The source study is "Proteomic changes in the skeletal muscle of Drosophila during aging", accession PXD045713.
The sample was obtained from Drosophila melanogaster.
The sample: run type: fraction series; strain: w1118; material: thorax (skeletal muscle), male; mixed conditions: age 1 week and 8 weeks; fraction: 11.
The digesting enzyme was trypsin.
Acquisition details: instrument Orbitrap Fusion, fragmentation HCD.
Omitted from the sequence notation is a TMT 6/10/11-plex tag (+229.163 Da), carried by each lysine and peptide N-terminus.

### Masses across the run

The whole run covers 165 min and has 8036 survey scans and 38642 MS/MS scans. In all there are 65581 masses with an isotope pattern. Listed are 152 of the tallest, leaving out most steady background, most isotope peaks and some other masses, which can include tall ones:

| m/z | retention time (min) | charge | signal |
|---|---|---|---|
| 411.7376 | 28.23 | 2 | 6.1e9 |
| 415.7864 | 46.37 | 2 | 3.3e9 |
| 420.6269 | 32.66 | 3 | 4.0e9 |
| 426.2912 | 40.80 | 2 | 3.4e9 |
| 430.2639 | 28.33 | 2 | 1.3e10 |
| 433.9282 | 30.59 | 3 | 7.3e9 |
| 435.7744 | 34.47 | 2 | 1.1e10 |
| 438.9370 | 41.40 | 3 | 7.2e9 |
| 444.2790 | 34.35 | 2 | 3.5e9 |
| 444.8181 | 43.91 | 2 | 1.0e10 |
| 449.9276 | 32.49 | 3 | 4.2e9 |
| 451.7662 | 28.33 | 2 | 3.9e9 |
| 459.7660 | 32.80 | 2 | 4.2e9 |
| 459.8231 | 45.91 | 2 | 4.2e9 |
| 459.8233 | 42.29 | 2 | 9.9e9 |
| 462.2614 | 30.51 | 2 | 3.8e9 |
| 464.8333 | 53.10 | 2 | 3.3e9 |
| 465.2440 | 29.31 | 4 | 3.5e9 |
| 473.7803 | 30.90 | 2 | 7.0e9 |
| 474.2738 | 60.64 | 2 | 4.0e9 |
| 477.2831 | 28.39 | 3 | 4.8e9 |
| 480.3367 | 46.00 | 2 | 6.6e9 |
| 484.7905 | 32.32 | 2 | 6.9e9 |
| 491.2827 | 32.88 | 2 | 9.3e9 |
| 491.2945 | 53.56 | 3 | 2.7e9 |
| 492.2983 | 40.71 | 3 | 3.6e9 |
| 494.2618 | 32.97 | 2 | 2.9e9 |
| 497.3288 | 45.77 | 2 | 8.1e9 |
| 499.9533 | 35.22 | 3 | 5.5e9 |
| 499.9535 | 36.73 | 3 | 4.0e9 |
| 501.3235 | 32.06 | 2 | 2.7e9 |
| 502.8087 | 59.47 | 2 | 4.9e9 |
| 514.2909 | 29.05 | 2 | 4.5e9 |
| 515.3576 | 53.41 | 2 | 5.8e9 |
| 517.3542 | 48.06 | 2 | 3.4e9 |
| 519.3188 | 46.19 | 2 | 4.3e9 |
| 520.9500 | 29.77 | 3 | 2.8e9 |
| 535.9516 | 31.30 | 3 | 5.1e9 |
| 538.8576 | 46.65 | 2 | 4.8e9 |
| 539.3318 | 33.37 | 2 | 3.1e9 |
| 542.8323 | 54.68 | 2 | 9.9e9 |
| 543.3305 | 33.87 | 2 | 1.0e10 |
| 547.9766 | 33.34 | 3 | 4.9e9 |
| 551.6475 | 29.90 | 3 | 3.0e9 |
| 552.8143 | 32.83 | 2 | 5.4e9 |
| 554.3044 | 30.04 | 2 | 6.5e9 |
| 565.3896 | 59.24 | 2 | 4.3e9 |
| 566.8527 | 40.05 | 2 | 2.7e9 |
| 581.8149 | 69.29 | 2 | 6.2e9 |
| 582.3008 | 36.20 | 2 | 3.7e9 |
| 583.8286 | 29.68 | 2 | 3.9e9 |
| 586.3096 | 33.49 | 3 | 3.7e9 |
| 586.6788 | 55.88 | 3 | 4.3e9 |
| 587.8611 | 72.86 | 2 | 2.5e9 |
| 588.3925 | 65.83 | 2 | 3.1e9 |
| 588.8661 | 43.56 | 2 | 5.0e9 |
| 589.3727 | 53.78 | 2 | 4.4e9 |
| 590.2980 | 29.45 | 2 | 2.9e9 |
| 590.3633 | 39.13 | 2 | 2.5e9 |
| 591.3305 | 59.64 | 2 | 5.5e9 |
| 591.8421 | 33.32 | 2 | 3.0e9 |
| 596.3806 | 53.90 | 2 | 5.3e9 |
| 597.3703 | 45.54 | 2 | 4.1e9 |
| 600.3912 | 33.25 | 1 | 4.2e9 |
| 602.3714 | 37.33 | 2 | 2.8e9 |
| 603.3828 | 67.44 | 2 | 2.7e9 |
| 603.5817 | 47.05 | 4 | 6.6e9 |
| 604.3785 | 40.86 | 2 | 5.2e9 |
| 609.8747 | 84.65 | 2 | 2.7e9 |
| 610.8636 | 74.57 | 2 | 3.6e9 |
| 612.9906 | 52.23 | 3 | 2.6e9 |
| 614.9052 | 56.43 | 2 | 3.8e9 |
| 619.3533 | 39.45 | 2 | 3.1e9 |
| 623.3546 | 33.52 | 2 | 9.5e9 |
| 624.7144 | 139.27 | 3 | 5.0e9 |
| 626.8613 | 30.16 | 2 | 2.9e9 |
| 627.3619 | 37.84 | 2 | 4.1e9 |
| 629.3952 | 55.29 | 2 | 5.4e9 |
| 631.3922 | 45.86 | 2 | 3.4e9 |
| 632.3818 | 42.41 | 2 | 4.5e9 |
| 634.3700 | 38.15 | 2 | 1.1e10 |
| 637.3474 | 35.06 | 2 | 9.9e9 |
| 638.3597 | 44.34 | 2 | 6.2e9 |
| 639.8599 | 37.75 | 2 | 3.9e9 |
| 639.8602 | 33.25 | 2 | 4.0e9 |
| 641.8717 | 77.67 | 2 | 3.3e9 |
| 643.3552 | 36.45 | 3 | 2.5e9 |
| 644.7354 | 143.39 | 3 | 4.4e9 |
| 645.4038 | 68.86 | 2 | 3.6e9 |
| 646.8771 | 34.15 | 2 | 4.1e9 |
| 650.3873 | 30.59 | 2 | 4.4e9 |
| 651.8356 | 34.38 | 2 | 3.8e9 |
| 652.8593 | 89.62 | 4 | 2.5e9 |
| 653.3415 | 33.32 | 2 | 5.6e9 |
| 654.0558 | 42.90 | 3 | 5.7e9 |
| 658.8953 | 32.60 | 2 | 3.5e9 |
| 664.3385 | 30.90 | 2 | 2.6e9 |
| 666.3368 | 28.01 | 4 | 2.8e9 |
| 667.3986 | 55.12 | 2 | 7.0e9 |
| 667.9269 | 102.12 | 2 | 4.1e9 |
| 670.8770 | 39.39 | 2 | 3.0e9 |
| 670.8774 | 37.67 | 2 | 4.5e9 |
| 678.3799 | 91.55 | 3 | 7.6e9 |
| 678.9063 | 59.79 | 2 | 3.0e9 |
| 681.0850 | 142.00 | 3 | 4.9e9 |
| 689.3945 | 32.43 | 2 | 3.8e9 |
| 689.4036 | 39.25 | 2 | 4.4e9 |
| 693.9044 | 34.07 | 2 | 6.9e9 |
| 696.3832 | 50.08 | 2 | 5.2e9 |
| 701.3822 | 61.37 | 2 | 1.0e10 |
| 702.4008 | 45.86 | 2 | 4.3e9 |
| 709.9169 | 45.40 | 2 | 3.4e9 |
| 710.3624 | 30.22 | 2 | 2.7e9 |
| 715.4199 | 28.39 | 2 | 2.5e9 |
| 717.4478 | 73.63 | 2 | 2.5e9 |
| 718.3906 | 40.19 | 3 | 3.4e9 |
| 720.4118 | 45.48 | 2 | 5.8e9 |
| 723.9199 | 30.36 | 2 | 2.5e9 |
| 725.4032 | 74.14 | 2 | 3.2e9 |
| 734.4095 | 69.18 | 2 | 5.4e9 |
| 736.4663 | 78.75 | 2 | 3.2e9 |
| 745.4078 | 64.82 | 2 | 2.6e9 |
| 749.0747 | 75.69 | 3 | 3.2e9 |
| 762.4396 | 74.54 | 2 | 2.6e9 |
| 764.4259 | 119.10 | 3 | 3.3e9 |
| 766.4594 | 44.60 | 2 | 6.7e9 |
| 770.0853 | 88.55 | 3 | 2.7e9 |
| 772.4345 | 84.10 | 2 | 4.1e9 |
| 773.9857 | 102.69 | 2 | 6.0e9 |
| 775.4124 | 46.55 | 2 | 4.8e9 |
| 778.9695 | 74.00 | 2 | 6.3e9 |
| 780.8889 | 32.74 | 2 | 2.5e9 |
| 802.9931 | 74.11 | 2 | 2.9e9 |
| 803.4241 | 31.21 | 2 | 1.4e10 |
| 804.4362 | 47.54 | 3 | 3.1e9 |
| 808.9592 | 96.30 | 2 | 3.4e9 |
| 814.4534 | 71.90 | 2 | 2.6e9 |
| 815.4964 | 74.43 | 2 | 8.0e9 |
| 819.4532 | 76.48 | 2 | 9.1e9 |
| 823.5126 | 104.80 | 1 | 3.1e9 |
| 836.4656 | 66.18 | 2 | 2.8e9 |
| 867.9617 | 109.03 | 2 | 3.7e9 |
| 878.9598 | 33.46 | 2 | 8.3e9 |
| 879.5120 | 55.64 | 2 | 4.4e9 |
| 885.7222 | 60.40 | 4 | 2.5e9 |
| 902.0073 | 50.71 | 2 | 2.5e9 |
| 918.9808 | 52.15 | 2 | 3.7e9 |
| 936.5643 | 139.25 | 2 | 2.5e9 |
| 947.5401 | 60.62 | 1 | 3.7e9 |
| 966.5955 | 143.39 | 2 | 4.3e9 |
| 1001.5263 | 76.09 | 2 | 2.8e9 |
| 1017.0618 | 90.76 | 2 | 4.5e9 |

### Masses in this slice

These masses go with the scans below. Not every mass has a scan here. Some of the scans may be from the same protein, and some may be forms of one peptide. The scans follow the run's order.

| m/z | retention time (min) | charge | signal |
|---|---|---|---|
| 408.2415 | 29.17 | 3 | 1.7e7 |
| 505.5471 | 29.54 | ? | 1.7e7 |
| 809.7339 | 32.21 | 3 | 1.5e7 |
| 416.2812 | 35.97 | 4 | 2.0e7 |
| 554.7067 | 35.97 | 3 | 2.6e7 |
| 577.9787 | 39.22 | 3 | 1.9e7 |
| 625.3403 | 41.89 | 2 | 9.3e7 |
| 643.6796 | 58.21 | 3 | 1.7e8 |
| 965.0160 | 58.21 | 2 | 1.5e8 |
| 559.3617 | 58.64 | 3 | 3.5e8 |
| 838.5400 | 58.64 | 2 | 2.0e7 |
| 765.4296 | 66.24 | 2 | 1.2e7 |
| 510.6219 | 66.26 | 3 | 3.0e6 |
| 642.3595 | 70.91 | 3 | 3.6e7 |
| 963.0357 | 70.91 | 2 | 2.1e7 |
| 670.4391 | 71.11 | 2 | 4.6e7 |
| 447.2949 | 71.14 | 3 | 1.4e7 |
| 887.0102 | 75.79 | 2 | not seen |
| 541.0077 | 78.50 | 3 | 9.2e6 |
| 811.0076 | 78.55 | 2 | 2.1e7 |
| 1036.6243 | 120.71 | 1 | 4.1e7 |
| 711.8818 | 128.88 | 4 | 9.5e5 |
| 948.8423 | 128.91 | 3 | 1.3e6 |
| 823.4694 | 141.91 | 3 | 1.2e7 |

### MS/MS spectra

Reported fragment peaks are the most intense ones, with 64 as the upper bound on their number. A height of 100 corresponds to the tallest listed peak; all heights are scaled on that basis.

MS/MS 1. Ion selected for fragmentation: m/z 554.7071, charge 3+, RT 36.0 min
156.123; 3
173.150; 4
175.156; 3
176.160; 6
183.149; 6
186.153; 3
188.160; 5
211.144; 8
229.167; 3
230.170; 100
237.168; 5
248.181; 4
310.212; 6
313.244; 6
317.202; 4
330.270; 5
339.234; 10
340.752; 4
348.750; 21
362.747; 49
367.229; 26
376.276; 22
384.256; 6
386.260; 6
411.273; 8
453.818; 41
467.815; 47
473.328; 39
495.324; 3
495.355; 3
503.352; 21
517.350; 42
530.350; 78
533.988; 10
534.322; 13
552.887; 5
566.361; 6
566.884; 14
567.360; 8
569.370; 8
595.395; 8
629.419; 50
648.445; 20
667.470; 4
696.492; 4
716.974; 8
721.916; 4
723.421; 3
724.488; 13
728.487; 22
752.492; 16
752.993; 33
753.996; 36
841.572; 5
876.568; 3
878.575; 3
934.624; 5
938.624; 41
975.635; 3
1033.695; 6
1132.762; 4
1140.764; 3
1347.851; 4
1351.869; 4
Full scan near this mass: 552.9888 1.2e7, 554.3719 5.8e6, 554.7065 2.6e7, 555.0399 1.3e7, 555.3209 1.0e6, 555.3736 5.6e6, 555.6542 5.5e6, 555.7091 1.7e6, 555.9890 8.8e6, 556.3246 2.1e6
Putative peptide: HKPIVVGPK, 99%
Protein: LD31448p (Dmel\CG8149, Q9VHC8)
Fragment matches: 183.149 PI-CO internal; 211.144 PI internal; 230.170 tag ion; 237.168 y2²⁺; 310.212 PIV internal; 339.234 a1; 362.747 b2²⁺; 367.229 b1; 376.276 y1; 411.273 b3²⁺; 467.815 b4²⁺; 473.328 y2; 517.350 b5²⁺; 530.350 y3; 566.884 b6²⁺; 595.395 b7²⁺; 629.419 y4; 648.445 y8²⁺; 667.470 KPIV internal; 696.492 a2; 724.488 b2; 728.487 y5; 841.572 y6; 934.624 b4; 938.624 y7; 1033.695 b5; 1132.762 b6

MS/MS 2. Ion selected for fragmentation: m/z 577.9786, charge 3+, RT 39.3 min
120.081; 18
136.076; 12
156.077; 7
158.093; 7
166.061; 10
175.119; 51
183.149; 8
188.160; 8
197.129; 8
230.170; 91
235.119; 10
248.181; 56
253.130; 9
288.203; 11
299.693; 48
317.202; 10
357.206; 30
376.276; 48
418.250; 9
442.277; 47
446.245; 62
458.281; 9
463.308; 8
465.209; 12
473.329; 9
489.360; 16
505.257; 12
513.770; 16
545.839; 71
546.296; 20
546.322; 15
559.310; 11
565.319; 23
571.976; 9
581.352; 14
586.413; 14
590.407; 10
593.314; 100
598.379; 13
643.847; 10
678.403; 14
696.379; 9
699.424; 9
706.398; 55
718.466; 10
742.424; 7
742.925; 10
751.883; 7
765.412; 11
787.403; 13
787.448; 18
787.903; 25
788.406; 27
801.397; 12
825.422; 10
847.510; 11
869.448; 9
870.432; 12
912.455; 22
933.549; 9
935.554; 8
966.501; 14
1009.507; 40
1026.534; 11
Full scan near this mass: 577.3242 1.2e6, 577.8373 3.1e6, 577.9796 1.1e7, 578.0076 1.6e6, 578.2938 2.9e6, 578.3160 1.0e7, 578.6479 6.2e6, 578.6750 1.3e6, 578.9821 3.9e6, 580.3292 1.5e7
Putative peptide: SEFLPSEDRPVAR, 99%
Protein: Phenoloxidase-activating factor 2 (CG14990-RA, C9QP76)
Fragment matches: 120.081 imm(F); 158.093 y1-NH3; 175.119 y1; 197.129 PV internal; 230.170 tag ion; 299.693 y5²⁺; 317.202 b1; 357.206 y6²⁺; 418.250 a2; 442.277 y4; 446.245 b2; 505.257 y9-NH3²⁺; 513.770 y9²⁺; 565.319 a3; 571.976 precursor-H2O³⁺; 581.352 y5-NH3; 593.314 b3; 598.379 y5; 643.847 y11²⁺; 678.403 a4; 696.379 y6-NH3; 706.398 b4; 825.422 y7-NH3; 912.455 y8-NH3; 1009.507 y9-NH3; 1026.534 y9

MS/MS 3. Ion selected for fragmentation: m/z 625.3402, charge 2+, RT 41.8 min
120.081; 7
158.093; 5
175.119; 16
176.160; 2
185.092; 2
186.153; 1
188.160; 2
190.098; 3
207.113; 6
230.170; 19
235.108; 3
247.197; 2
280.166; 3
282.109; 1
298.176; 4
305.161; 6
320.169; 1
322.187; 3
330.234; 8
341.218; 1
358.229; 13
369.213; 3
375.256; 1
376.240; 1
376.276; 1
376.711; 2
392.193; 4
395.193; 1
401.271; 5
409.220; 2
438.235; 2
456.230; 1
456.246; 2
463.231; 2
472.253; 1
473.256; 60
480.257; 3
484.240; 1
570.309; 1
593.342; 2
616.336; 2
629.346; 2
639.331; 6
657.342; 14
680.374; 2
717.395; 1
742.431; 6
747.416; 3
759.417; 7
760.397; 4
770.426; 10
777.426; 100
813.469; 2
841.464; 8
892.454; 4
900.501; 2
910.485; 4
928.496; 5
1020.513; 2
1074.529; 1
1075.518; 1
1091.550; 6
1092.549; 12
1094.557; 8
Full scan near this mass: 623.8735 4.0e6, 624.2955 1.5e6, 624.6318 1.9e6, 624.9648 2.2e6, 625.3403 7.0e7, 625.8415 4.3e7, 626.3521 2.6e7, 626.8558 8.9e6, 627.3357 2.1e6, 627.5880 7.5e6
Putative peptide: QDPSLASFR, 99%
Protein: RE09889p (hoe1, Q8IGX6)
Fragment matches: 120.081 imm(F); 158.093 y1-NH3; 175.119 y1; 185.092 PS internal; 207.113 SF-CO internal; 230.170 tag ion; 235.108 SF internal; 280.166 PSL-H2O internal; 298.176 PSL internal; 305.161 y2-NH3; 322.187 y2; 330.234 a1; 358.229 b1; 369.213 PSLA internal; 392.193 y3-NH3; 409.220 y3; 456.230 b2-NH3; 456.246 PSLAS internal; 463.231 y4-NH3; 473.256 b2; 480.257 y4; 570.309 b3; 593.342 y5; 616.336 precursor-H2O²⁺; 629.346 a4; 639.331 b4-H2O; 657.342 b4; 680.374 y6; 742.431 a5; 759.417 y7-H2O; 760.397 y7-NH3; 770.426 b5; 777.426 y7; 813.469 a6; 841.464 b6; 892.454 y8; 900.501 a7; 910.485 b7-H2O; 928.496 b7

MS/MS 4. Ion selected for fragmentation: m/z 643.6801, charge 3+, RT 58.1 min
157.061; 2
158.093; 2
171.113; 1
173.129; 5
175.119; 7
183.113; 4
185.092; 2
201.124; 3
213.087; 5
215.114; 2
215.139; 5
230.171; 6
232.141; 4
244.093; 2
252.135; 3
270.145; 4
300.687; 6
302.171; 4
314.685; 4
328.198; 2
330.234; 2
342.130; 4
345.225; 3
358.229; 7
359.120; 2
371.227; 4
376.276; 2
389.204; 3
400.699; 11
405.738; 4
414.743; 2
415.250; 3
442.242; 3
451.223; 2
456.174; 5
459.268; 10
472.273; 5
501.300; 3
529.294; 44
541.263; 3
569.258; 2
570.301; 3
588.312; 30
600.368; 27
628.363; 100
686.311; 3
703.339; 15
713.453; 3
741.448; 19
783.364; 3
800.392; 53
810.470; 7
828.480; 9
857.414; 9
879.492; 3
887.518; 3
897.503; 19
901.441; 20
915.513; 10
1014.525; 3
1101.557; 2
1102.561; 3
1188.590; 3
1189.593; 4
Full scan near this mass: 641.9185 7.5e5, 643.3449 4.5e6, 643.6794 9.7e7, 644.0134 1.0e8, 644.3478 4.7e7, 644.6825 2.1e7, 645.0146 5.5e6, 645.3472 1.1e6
Putative peptide: QGGGVISSITPDENLGR, 99%
Protein: OCIA domain-containing protein 1 (asrij, Q9W1X9)
Fragment matches: 158.093 y1-NH3; 171.113 LG internal; 173.129 IS-CO internal; 175.119 y1; 183.113 IS-H2O internal; 185.092 PD-CO internal; 201.124 IS internal; 213.087 PD internal; 215.114 y2-NH3; 215.139 IT internal; 230.171 tag ion; 232.141 y2; 244.093 EN internal; 302.171 SIT internal; 328.198 y3-NH3; 330.234 a1; 342.130 PDE internal; 345.225 y3; 358.229 b1; 359.120 DEN internal; 389.204 SSIT internal; 400.699 y7²⁺; 415.250 b2; 442.242 y4-NH3; 451.223 y8²⁺; 456.174 PDEN internal; 459.268 y4; 472.273 b3; 501.300 a4; 529.294 b4; 569.258 PDENL internal; 570.301 y5-H2O; 588.312 y5; 600.368 a5; 628.363 b5; 686.311 y6-NH3; 703.339 y6; 713.453 a6; 741.448 b6; 783.364 y7-NH3; 800.392 y7; 810.470 b7-H2O; 828.480 b7; 887.518 a8; 897.503 b8-H2O; 901.441 y8; 915.513 b8; 1014.525 y9; 1101.557 y10; 1102.561 y10 iso1; 1188.590 y11; 1189.593 y11 iso1

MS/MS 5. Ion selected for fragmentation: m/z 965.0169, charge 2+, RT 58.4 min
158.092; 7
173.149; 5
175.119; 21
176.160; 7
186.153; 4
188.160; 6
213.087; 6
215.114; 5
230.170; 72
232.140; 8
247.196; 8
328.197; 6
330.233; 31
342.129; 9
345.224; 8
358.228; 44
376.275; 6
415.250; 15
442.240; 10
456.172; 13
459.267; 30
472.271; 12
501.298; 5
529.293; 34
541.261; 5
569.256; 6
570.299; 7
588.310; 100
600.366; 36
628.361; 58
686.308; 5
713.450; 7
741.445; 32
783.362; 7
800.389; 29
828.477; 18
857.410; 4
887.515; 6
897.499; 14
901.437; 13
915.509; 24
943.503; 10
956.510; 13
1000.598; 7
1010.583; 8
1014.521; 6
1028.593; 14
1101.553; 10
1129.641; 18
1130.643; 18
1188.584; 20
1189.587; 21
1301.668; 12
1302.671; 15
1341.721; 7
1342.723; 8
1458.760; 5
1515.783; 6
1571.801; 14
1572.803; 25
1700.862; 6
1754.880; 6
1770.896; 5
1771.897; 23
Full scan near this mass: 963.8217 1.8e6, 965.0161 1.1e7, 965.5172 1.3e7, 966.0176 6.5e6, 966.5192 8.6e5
The same neutral mass as scan 4, at another charge and at about the same time. Shared peaks include that scan's y3, y4, y5, y7, y8, y9, y10 and y11.
Putative peptide: QGGGVISSITPDENLGR, 99%
Protein: OCIA domain-containing protein 1 (asrij, Q9W1X9)
Fragment matches: 158.092 y1-NH3; 175.119 y1; 213.087 PD internal; 215.114 y2-NH3; 230.170 tag ion; 232.140 y2; 328.197 y3-NH3; 330.233 a1; 342.129 PDE internal; 345.224 y3; 358.228 b1; 415.250 b2; 442.240 y4-NH3; 456.172 PDEN internal; 459.267 y4; 472.271 b3; 501.298 a4; 529.293 b4; 569.256 PDENL internal; 570.299 y5-H2O; 588.310 y5; 600.366 a5; 628.361 b5; 686.308 y6-NH3; 713.450 a6; 741.445 b6; 783.362 y7-NH3; 800.389 y7; 828.477 b7; 887.515 a8; 897.499 b8-H2O; 901.437 y8; 915.509 b8; 956.510 precursor-NH3²⁺; 1000.598 a9; 1010.583 b9-H2O; 1014.521 y9; 1028.593 b9; 1101.553 y10; 1129.641 b10; 1130.643 b10 iso1; 1188.584 y11; 1189.587 y11 iso1; 1301.668 y12; 1302.671 y12 iso1; 1341.721 b12; 1342.723 b12 iso1; 1571.801 y16; 1572.803 y16 iso1

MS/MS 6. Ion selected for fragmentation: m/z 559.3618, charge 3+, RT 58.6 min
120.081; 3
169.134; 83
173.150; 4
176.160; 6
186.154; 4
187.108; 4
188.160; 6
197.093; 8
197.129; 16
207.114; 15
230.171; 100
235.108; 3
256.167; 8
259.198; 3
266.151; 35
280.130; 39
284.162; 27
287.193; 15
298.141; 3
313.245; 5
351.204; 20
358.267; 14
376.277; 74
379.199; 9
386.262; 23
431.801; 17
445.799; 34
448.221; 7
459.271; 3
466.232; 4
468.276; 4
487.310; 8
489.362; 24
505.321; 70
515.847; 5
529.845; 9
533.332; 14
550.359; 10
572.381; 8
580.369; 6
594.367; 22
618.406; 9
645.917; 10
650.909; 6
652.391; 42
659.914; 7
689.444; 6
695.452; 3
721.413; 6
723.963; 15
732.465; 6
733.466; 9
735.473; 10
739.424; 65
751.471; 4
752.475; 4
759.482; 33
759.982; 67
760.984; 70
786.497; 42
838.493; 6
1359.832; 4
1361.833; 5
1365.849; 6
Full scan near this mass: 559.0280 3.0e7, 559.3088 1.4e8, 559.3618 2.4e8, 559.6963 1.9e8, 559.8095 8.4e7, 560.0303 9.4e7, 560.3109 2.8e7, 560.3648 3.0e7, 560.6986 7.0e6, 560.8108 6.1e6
Putative peptide: GVFKPAELK, 99%
Protein: Methylthioribose-1-phosphate isomerase (CG11334, Q9V9X4)
Fragment matches: 120.081 imm(F); 230.171 tag ion; 259.198 a1; 280.130 PAE-H2O internal; 287.193 b1; 298.141 PAE internal; 358.267 a2; 376.277 y1; 386.262 b2; 445.799 b4²⁺; 489.362 y2; 529.845 b6²⁺; 533.332 b3; 572.381 y6²⁺; 594.367 b7²⁺; 618.406 y3; 645.917 y7²⁺; 650.909 b8²⁺; 689.444 y4; 695.452 y8²⁺; 786.497 y5

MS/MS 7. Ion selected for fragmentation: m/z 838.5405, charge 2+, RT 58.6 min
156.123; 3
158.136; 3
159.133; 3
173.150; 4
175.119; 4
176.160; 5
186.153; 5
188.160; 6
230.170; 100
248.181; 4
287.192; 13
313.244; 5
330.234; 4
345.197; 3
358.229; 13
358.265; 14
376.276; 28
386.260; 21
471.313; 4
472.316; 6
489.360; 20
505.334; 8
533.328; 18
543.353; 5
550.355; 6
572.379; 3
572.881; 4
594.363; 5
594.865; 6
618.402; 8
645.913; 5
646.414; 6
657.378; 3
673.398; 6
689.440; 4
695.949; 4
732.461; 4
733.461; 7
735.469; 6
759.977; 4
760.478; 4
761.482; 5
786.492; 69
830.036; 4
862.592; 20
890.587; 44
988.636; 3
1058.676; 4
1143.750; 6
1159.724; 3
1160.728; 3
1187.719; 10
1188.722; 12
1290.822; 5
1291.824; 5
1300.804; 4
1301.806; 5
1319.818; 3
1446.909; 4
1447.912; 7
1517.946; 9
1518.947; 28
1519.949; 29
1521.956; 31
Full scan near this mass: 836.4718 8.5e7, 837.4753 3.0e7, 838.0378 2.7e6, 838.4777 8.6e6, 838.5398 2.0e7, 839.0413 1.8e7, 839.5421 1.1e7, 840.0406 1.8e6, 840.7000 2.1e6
The same neutral mass as scan 6, in a different charge state and at about the same time. Recurring here: scan 6's b7²⁺, y1, y2, y3, y4, y5, y6²⁺ and y7²⁺.
Putative peptide: GVFKPAELK, 99%
Protein: Methylthioribose-1-phosphate isomerase (CG11334, Q9V9X4)
Fragment matches: 230.170 tag ion; 287.192 b1; 358.265 a2; 376.276 y1; 386.260 b2; 489.360 y2; 505.334 a3; 533.328 b3; 572.379 y6²⁺; 572.881 y6²⁺ iso1; 594.363 b7²⁺; 594.865 b7²⁺ iso1; 618.402 y3; 645.913 y7²⁺; 646.414 y7²⁺ iso1; 689.440 y4; 786.492 y5; 862.592 a4; 890.587 b4; 1058.676 b6; 1143.750 y6; 1159.724 a7; 1160.728 a7 iso1; 1187.719 b7; 1188.722 b7 iso1; 1290.822 y7; 1291.824 y7 iso1; 1300.804 b8; 1301.806 b8 iso1

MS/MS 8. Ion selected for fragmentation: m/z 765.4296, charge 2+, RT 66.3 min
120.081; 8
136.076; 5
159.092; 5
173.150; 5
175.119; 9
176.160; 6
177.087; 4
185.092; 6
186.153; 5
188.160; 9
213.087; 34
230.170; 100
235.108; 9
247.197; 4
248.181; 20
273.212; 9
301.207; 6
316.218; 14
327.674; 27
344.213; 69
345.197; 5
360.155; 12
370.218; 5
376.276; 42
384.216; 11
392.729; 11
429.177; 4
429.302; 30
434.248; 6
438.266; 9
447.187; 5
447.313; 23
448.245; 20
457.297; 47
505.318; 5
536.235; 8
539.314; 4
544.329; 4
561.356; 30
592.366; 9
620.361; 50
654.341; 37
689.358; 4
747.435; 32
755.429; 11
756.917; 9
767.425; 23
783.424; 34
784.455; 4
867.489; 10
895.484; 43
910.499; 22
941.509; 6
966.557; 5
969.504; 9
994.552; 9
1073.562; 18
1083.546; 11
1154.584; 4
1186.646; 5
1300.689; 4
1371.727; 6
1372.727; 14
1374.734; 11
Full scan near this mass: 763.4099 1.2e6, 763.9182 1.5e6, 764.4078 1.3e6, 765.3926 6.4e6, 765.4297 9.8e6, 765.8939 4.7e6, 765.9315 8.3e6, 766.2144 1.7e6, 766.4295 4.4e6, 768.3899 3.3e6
Putative peptide: NIYYWNAK, 99%
Protein: Phospholipase A2 activating protein homolog (Plap, Q9GUB1)
Fragment matches: 136.076 imm(Y); 159.092 imm(W); 230.170 tag ion; 316.218 a1; 344.213 b1; 376.276 y1; 429.302 a2; 447.313 y2; 457.297 b2; 544.329 y3-NH3; 561.356 y3; 592.366 a3; 620.361 b3; 747.435 y4; 755.429 a4; 756.917 precursor-NH3²⁺; 783.424 b4; 910.499 y5; 941.509 a5; 969.504 b5; 1073.562 y6; 1083.546 b6; 1154.584 b7; 1186.646 y7

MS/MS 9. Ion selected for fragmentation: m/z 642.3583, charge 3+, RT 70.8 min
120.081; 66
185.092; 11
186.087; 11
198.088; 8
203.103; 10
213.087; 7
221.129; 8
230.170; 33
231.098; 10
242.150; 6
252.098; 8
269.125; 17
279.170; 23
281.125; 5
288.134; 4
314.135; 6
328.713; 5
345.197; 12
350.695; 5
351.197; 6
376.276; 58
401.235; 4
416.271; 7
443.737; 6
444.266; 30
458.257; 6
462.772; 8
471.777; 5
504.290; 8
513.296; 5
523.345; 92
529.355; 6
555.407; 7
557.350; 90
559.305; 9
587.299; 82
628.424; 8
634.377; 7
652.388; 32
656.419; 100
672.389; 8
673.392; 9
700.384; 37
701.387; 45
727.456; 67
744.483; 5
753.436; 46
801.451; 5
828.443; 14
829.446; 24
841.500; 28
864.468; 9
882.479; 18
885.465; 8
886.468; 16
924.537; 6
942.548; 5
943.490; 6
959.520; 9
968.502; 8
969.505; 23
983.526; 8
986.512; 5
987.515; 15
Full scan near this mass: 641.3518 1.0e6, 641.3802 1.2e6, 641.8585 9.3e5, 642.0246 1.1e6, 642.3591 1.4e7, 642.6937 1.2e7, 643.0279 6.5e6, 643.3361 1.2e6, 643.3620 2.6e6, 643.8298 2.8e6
Putative peptide: DVLVANTTETEFK, 99%
Protein: BcDNA.GH08312 (Sap-r, Q9Y125)
Fragment matches: 120.081 imm(F); 185.092 TT-H2O internal; 186.087 AN internal; 203.103 TT internal; 213.087 TE-H2O internal; 230.170 tag ion; 231.098 TE internal; 345.197 b1; 376.276 y1; 416.271 a2; 444.266 b2; 523.345 y2; 529.355 a3; 557.350 b3; 628.424 a4; 634.377 y3-H2O; 652.388 y3; 656.419 b4; 727.456 b5; 753.436 y4; 841.500 b6; 864.468 y5-H2O; 882.479 y5; 924.537 b7-H2O; 942.548 b7; 983.526 y6

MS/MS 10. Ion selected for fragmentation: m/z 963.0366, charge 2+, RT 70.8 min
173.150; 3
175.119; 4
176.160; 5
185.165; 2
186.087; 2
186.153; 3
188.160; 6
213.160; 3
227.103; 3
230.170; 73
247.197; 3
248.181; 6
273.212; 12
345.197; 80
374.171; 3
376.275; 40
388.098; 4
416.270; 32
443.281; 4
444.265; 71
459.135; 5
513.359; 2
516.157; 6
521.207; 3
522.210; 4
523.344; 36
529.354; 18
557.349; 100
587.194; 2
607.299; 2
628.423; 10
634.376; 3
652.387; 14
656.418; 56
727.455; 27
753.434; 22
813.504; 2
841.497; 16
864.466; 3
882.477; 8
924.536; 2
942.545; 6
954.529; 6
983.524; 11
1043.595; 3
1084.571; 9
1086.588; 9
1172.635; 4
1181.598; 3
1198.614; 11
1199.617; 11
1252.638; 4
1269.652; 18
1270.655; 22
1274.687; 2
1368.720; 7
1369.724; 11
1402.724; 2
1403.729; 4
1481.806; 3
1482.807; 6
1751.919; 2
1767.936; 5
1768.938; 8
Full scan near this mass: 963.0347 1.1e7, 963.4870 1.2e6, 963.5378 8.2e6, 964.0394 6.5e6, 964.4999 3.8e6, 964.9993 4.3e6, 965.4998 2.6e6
Same neutral mass as scan 9, at another charge and at about the same time. Recurring here: that scan's b6, b7, y1, y2, y3, y4, y5 and y6.
Putative peptide: DVLVANTTETEFK, 99%
Protein: BcDNA.GH08312 (Sap-r, Q9Y125)
Fragment matches: 185.165 VL-CO internal; 186.087 AN internal; 213.160 VL internal; 230.170 tag ion; 345.197 b1; 376.275 y1; 416.270 a2; 444.265 b2; 523.344 y2; 529.354 a3; 557.349 b3; 628.423 a4; 634.376 y3-H2O; 652.387 y3; 656.418 b4; 727.455 b5; 753.434 y4; 813.504 a6; 841.497 b6; 864.466 y5-H2O; 882.477 y5; 924.536 b7-H2O; 942.545 b7; 954.529 precursor-NH3²⁺; 983.524 y6; 1043.595 b8; 1084.571 y7; 1172.635 b9; 1181.598 y8-NH3; 1198.614 y8; 1199.617 y8 iso1; 1269.652 y9; 1270.655 y9 iso1; 1368.720 y10; 1369.724 y10 iso1; 1402.724 b11; 1403.729 b11 iso1; 1481.806 y11

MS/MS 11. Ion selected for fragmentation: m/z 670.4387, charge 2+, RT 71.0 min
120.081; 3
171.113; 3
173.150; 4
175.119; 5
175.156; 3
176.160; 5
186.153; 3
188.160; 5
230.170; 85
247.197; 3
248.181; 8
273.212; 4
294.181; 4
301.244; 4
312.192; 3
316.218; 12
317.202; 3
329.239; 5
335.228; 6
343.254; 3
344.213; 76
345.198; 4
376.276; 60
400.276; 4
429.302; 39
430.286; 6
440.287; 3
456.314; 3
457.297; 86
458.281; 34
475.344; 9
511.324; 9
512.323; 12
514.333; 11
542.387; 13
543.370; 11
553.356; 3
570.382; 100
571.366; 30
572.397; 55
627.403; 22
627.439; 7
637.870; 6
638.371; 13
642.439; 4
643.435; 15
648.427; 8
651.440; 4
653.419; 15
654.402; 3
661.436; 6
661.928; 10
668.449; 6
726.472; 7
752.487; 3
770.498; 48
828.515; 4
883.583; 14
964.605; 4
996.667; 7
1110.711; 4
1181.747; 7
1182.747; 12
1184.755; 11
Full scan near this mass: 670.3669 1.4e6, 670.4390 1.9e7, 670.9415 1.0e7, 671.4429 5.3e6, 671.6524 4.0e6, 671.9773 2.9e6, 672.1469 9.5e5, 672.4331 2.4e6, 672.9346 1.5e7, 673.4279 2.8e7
Putative peptide: NLLTPPVK, 99%
Protein: Carboxypeptidase D (svr, P42787)
Fragment matches: 230.170 tag ion; 294.181 PPV internal; 312.192 LTP internal; 316.218 a1; 335.228 y4²⁺; 344.213 b1; 376.276 y1; 429.302 a2; 457.297 b2; 475.344 y2; 542.387 a3; 553.356 b3-NH3; 570.382 b3; 572.397 y3; 651.440 y4-H2O; 653.419 b4-H2O; 654.402 b4-NH3; 661.436 precursor-H2O²⁺; 661.928 precursor-NH3²⁺; 752.487 y5-H2O; 770.498 y5; 883.583 y6; 964.605 b7; 996.667 y7

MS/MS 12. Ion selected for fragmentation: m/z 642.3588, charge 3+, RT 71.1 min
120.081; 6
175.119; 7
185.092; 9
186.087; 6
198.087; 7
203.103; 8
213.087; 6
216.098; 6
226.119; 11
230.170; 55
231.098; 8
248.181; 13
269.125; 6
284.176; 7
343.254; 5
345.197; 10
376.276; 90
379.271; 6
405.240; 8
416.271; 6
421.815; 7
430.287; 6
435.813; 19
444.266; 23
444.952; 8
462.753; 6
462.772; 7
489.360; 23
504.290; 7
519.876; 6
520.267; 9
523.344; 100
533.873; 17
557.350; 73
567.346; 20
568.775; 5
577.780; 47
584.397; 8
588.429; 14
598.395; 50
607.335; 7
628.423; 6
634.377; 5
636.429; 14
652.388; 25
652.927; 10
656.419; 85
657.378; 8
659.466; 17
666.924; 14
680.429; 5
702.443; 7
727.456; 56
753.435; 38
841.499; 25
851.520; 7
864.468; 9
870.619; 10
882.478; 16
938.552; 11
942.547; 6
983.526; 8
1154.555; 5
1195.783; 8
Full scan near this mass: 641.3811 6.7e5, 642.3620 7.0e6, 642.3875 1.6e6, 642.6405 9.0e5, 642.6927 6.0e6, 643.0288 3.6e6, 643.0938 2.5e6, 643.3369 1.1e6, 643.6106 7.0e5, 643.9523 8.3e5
Same precursor as scan 9 and at about the same time. The peaks in common include scan 9's b6, b7, y1, y2, y3, y4, y5 and y6.
Putative peptide: DVLVANTTETEFK, 99%
Protein: BcDNA.GH08312 (Sap-r, Q9Y125)
Fragment matches: 120.081 imm(F); 185.092 TT-H2O internal; 186.087 AN internal; 198.087 NT-H2O internal; 203.103 TT internal; 213.087 TE-H2O internal; 216.098 NT internal; 230.170 tag ion; 231.098 TE internal; 345.197 b1; 376.276 y1; 416.271 a2; 444.266 b2; 523.344 y2; 557.350 b3; 628.423 a4; 634.377 y3-H2O; 652.388 y3; 656.419 b4; 727.456 b5; 753.435 y4; 841.499 b6; 864.468 y5-H2O; 882.478 y5; 942.547 b7; 983.526 y6

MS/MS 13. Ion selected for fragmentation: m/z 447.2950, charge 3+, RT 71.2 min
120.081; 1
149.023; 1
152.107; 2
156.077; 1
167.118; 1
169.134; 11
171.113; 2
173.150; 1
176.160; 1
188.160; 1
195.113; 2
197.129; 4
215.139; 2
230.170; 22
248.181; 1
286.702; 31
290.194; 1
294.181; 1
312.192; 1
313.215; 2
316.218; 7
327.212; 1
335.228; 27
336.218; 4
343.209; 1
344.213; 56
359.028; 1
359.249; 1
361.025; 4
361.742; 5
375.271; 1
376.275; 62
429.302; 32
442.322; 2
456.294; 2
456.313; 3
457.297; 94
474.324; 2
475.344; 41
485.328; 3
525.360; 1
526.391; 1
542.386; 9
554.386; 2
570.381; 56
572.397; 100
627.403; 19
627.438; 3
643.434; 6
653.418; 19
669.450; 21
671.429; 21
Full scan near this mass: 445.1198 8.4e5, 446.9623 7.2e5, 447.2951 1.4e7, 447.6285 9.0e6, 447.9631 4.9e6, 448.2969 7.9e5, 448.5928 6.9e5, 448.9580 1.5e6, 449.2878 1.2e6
Same neutral mass as scan 11, at another charge and at about the same time. The peaks in common include that scan's b1, b2, b3, y1, y2, y3 and y4²⁺.
Putative peptide: NLLTPPVK, 99%
Protein: Carboxypeptidase D (svr, P42787)
Fragment matches: 167.118 PP-CO internal; 169.134 PV-CO internal; 195.113 PP internal; 197.129 PV internal; 215.139 LT internal; 230.170 tag ion; 286.702 y3²⁺; 294.181 PPV internal; 312.192 LTP internal; 316.218 a1; 335.228 y4²⁺; 344.213 b1; 359.249 y1-NH3; 376.275 y1; 429.302 a2; 457.297 b2; 475.344 y2; 542.386 a3; 554.386 y3-H2O; 570.381 b3; 572.397 y3; 643.434 a4; 653.418 b4-H2O; 669.450 y4; 671.429 b4

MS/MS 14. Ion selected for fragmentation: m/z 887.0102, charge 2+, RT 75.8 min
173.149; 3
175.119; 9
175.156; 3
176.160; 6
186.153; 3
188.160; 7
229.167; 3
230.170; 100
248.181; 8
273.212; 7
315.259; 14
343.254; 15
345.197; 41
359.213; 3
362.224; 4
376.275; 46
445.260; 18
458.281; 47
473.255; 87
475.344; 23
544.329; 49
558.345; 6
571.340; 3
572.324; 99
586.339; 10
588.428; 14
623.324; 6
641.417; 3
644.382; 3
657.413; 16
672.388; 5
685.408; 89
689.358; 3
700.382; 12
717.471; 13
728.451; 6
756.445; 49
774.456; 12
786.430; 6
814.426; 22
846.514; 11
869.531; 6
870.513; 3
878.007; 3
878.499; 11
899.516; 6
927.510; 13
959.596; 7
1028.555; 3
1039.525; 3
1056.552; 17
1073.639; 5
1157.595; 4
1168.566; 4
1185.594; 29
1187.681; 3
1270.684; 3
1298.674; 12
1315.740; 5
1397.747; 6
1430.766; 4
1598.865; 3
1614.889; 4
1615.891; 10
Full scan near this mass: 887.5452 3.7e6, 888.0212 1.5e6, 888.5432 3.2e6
Putative peptide: LDQNNLEEIVK, 99%
Protein: Segment polarity protein dishevelled (dsh, P51140)
Fragment matches: 230.170 tag ion; 315.259 a1; 343.254 b1; 376.275 y1; 458.281 b2; 475.344 y2; 558.345 a3; 586.339 b3; 588.428 y3; 672.388 a4; 700.382 b4; 717.471 y4; 786.430 a5; 814.426 b5; 846.514 y5; 878.007 precursor-H2O²⁺; 878.499 precursor-NH3²⁺; 899.516 a6; 927.510 b6; 959.596 y6; 1028.555 a7; 1039.525 b7-NH3; 1056.552 b7; 1073.639 y7; 1157.595 a8; 1168.566 b8-NH3; 1185.594 b8; 1187.681 y8; 1270.684 a9; 1298.674 b9; 1315.740 y9; 1397.747 b10; 1430.766 y10

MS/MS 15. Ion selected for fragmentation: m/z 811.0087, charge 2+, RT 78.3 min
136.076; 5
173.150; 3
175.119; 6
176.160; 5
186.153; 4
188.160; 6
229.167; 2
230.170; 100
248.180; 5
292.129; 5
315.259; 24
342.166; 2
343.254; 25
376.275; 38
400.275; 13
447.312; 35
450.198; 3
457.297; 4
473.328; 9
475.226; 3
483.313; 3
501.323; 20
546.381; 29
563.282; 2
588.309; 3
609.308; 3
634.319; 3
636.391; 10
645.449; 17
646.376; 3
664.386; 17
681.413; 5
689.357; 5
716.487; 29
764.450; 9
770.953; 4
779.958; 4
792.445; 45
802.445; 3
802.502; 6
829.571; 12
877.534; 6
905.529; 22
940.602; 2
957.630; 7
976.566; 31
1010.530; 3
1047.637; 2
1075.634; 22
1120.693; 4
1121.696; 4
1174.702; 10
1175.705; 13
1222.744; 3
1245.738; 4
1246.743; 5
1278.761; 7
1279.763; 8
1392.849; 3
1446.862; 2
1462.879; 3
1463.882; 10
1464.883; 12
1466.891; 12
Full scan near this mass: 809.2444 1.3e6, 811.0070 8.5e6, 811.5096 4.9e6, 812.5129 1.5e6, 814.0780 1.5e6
Putative peptide: IGTYQIAVVAK, 99%
Protein: Methylthioribose-1-phosphate isomerase (CG11334, Q9V9X4)
Fragment matches: 136.076 imm(Y); 230.170 tag ion; 292.129 YQ internal; 315.259 a1; 343.254 b1; 376.275 y1; 400.275 b2; 447.312 y2; 450.198 GTYQ internal; 473.328 a3; 483.313 b3-H2O; 501.323 b3; 546.381 y3; 636.391 a4; 645.449 y4; 646.376 b4-H2O; 664.386 b4; 716.487 y5; 764.450 a5; 792.445 b5; 802.502 precursor-NH3²⁺; 829.571 y6; 877.534 a6; 905.529 b6; 940.602 y7-NH3; 957.630 y7; 976.566 b7; 1047.637 a8; 1075.634 b8; 1120.693 y8; 1121.696 y8 iso1; 1174.702 b9; 1175.705 b9 iso1; 1245.738 b10; 1246.743 b10 iso1; 1278.761 y10; 1279.763 y10 iso1

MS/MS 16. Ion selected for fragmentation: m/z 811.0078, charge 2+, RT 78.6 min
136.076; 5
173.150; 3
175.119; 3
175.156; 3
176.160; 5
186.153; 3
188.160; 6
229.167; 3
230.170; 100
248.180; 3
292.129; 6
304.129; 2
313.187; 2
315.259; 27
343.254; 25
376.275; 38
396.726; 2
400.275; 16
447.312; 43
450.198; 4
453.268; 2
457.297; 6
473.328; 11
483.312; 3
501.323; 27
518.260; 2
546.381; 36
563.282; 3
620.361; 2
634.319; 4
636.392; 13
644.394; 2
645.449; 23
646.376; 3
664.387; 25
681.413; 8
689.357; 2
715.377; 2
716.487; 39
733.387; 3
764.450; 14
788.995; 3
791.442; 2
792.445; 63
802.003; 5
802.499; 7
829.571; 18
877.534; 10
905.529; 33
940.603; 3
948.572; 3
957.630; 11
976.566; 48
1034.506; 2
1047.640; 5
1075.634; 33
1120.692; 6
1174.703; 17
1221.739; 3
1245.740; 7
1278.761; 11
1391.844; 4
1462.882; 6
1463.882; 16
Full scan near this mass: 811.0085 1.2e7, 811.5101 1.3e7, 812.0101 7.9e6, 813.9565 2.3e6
The same precursor as scan 15 and at about the same time. Shared peaks include that scan's y2, y3, y4, y5, y6, y7, y8 and y10.
Putative peptide: IGTYQIAVVAK, 99%
Protein: Methylthioribose-1-phosphate isomerase (CG11334, Q9V9X4)
Fragment matches: 136.076 imm(Y); 230.170 tag ion; 292.129 YQ internal; 313.187 QIA internal; 315.259 a1; 343.254 b1; 376.275 y1; 400.275 b2; 447.312 y2; 450.198 GTYQ internal; 473.328 a3; 483.312 b3-H2O; 501.323 b3; 546.381 y3; 636.392 a4; 645.449 y4; 646.376 b4-H2O; 664.387 b4; 716.487 y5; 764.450 a5; 792.445 b5; 802.003 precursor-H2O²⁺; 802.499 precursor-NH3²⁺; 829.571 y6; 877.534 a6; 905.529 b6; 940.603 y7-NH3; 948.572 a7; 957.630 y7; 976.566 b7; 1047.640 a8; 1075.634 b8; 1120.692 y8; 1174.703 b9; 1221.739 y9; 1245.740 b10; 1278.761 y10

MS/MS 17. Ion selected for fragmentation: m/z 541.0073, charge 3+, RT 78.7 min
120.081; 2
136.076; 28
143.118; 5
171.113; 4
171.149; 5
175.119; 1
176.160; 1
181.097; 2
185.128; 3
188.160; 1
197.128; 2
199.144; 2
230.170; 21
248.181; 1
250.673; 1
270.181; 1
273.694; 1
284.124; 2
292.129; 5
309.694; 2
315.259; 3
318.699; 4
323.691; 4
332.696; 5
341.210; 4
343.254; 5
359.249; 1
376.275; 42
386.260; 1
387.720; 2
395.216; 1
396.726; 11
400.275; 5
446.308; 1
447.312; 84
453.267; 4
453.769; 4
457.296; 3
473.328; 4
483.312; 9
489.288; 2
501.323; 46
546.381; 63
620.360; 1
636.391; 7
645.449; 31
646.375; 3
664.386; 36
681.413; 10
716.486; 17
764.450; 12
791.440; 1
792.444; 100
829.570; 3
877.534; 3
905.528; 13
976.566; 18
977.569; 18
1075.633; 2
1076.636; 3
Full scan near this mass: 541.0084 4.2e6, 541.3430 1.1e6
The same neutral mass as scan 16, at another charge and at about the same time. Recurring here: that scan's b7, b8, y1, y2, y3, y4, y5 and y6.
Putative peptide: IGTYQIAVVAK, 99%
Protein: Methylthioribose-1-phosphate isomerase (CG11334, Q9V9X4)
Fragment matches: 136.076 imm(Y); 143.118 AV-CO internal; 171.113 AV internal; 171.149 VV-CO internal; 185.128 IA internal; 199.144 VV internal; 230.170 tag ion; 270.181 AVV internal; 273.694 y3²⁺; 292.129 YQ internal; 315.259 a1; 343.254 b1; 359.249 y1-NH3; 376.275 y1; 400.275 b2; 447.312 y2; 473.328 a3; 483.312 b3-H2O; 501.323 b3; 546.381 y3; 636.391 a4; 645.449 y4; 646.375 b4-H2O; 664.386 b4; 716.486 y5; 764.450 a5; 792.444 b5; 829.570 y6; 877.534 a6; 905.528 b6; 976.566 b7; 977.569 b7 iso1; 1075.633 b8; 1076.636 b8 iso1

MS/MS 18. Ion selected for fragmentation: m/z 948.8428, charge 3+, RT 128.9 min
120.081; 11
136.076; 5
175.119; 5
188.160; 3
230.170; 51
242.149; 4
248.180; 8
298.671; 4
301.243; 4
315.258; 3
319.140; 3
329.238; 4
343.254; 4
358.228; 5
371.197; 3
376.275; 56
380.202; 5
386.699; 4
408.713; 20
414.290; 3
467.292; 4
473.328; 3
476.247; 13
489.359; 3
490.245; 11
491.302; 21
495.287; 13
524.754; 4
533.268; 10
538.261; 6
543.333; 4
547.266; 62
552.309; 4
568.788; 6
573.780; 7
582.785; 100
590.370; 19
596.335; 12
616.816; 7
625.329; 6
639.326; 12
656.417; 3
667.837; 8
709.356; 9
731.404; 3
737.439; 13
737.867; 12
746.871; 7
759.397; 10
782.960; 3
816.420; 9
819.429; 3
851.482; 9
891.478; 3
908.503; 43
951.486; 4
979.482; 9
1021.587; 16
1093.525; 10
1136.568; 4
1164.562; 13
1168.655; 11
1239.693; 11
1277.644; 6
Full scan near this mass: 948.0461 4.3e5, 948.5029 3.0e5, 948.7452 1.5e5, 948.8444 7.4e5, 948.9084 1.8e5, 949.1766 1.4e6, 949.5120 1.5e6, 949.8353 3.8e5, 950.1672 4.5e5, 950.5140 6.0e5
Putative peptide: GAHTYGYNAIGTGIAFIGNFVDK, 99%
Protein: Peptidoglycan-recognition protein SA (PGRP-SA, Q9VYX7)
Fragment matches: 120.081 imm(F); 136.076 imm(Y); 230.170 tag ion; 242.149 AIG internal; 298.671 b4²⁺; 319.140 GNF internal; 358.228 b2; 371.197 b5-H2O²⁺; 376.275 y1; 380.202 b5²⁺; 408.713 b6²⁺; 467.292 a3; 490.245 b7²⁺; 491.302 y2; 495.287 b3; 538.261 b8-H2O²⁺; 547.266 b8²⁺; 573.780 b9-H2O²⁺; 582.785 b9²⁺; 590.370 y3; 596.335 b4; 639.326 b10²⁺; 667.837 b11²⁺; 709.356 b12-H2O²⁺; 731.404 a5; 737.439 y4; 737.867 b13-H2O²⁺; 746.871 b13²⁺; 759.397 b5; 816.420 b6; 851.482 y5; 891.478 y6-NH3; 908.503 y6; 951.486 a7; 979.482 b7; 1021.587 y7; 1093.525 b8; 1136.568 a9; 1164.562 b9; 1168.655 y8; 1239.693 y9; 1277.644 b10

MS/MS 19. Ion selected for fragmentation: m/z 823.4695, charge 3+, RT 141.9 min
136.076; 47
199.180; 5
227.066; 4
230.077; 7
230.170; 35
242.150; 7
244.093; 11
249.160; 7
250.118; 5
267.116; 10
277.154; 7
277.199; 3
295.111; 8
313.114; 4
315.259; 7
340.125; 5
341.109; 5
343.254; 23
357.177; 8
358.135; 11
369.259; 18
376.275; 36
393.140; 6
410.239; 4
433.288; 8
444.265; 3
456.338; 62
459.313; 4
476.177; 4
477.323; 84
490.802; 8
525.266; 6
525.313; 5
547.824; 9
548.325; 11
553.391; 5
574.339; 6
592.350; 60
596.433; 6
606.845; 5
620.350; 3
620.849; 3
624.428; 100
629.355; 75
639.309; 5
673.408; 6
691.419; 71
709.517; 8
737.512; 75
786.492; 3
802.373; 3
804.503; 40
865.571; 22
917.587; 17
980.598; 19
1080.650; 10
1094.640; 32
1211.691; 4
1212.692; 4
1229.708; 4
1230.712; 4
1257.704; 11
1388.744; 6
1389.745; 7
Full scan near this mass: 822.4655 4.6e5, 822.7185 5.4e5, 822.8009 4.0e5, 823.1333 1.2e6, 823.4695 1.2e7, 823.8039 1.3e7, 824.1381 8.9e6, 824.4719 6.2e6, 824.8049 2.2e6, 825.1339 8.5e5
Putative peptide: ILPALQDNYMYLIVDTK, 99%
Protein: hydroxyacylglutathione hydrolase (CG4365-RC, H1UUD4)
Fragment matches: 136.076 imm(Y); 230.077 DN internal; 230.170 tag ion; 242.150 LQ internal; 244.093 QD internal; 249.160 YL-CO internal; 267.116 YM-CO internal; 277.154 YL internal; 295.111 YM internal; 315.259 a1; 343.254 b1; 357.177 LQD internal; 358.135 QDN internal; 376.275 y1; 393.140 DNY internal; 410.239 PALQ internal; 456.338 b2; 459.313 y2-H2O; 477.323 y2; 525.266 PALQD internal; 553.391 b3; 574.339 y3-H2O; 592.350 y3; 596.433 a4; 624.428 b4; 639.309 PALQDN internal; 673.408 y4-H2O; 691.419 y4; 709.517 a5; 737.512 b5; 786.492 y5-H2O; 804.503 y5; 865.571 b6; 917.587 y6; 980.598 b7; 1080.650 y7; 1094.640 b8; 1211.691 y8; 1212.692 y8 iso1; 1229.708 a9; 1230.712 a9 iso1; 1257.704 b9; 1388.744 b10; 1389.745 b10 iso1

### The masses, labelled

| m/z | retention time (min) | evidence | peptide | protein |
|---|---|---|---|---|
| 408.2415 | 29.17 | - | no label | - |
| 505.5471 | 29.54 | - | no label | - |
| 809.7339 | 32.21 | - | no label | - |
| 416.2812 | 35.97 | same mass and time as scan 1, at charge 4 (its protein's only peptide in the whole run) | HKPIVVGPK | LD31448p (Q9VHC8) (rests on one peptide) |
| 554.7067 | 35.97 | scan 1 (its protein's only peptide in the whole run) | HKPIVVGPK | LD31448p (Q9VHC8) (rests on one peptide) |
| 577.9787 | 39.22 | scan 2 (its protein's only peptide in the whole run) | SEFLPSEDRPVAR | Phenoloxidase-activating factor 2 (C9QP76) (rests on one peptide) |
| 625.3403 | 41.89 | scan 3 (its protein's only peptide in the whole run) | QDPSLASFR | hoe1 (rests on one peptide) |
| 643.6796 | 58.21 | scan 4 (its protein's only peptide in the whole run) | QGGGVISSITPDENLGR | asrij (rests on one peptide) |
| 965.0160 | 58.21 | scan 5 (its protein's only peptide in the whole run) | QGGGVISSITPDENLGR | asrij (rests on one peptide) |
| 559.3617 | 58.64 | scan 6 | GVFKPAELK | CG11334 |
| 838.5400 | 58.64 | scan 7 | GVFKPAELK | CG11334 |
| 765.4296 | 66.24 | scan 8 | NIYYWNAK | Plap |
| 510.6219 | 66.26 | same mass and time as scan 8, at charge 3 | NIYYWNAK | Plap |
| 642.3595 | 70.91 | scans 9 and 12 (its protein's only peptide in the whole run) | DVLVANTTETEFK | Sap-r (rests on one peptide) |
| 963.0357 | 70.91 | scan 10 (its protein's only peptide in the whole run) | DVLVANTTETEFK | Sap-r (rests on one peptide) |
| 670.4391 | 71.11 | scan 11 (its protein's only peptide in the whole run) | NLLTPPVK | svr (rests on one peptide) |
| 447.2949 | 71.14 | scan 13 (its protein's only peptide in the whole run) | NLLTPPVK | svr (rests on one peptide) |
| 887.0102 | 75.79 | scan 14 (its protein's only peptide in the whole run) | LDQNNLEEIVK | dsh (rests on one peptide) |
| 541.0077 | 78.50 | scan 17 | IGTYQIAVVAK | CG11334 |
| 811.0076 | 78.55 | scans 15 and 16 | IGTYQIAVVAK | CG11334 |
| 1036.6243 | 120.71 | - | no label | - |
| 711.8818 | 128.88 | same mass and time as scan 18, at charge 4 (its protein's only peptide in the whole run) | GAHTYGYNAIGTGIAFIGNFVDK | PGRP-SA (rests on one peptide) |
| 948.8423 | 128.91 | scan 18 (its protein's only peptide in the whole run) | GAHTYGYNAIGTGIAFIGNFVDK | PGRP-SA (rests on one peptide) |
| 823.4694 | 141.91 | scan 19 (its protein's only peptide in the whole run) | ILPALQDNYMYLIVDTK | hydroxyacylglutathione hydrolase (H1UUD4) (rests on one peptide) |

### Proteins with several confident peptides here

- Scans 6, 7, 15, 16 and 17: 2 peptides of Methylthioribose-1-phosphate isomerase (CG11334, Q9V9X4). These scans cover residues 266-276 and 347-355 of its 364 residues.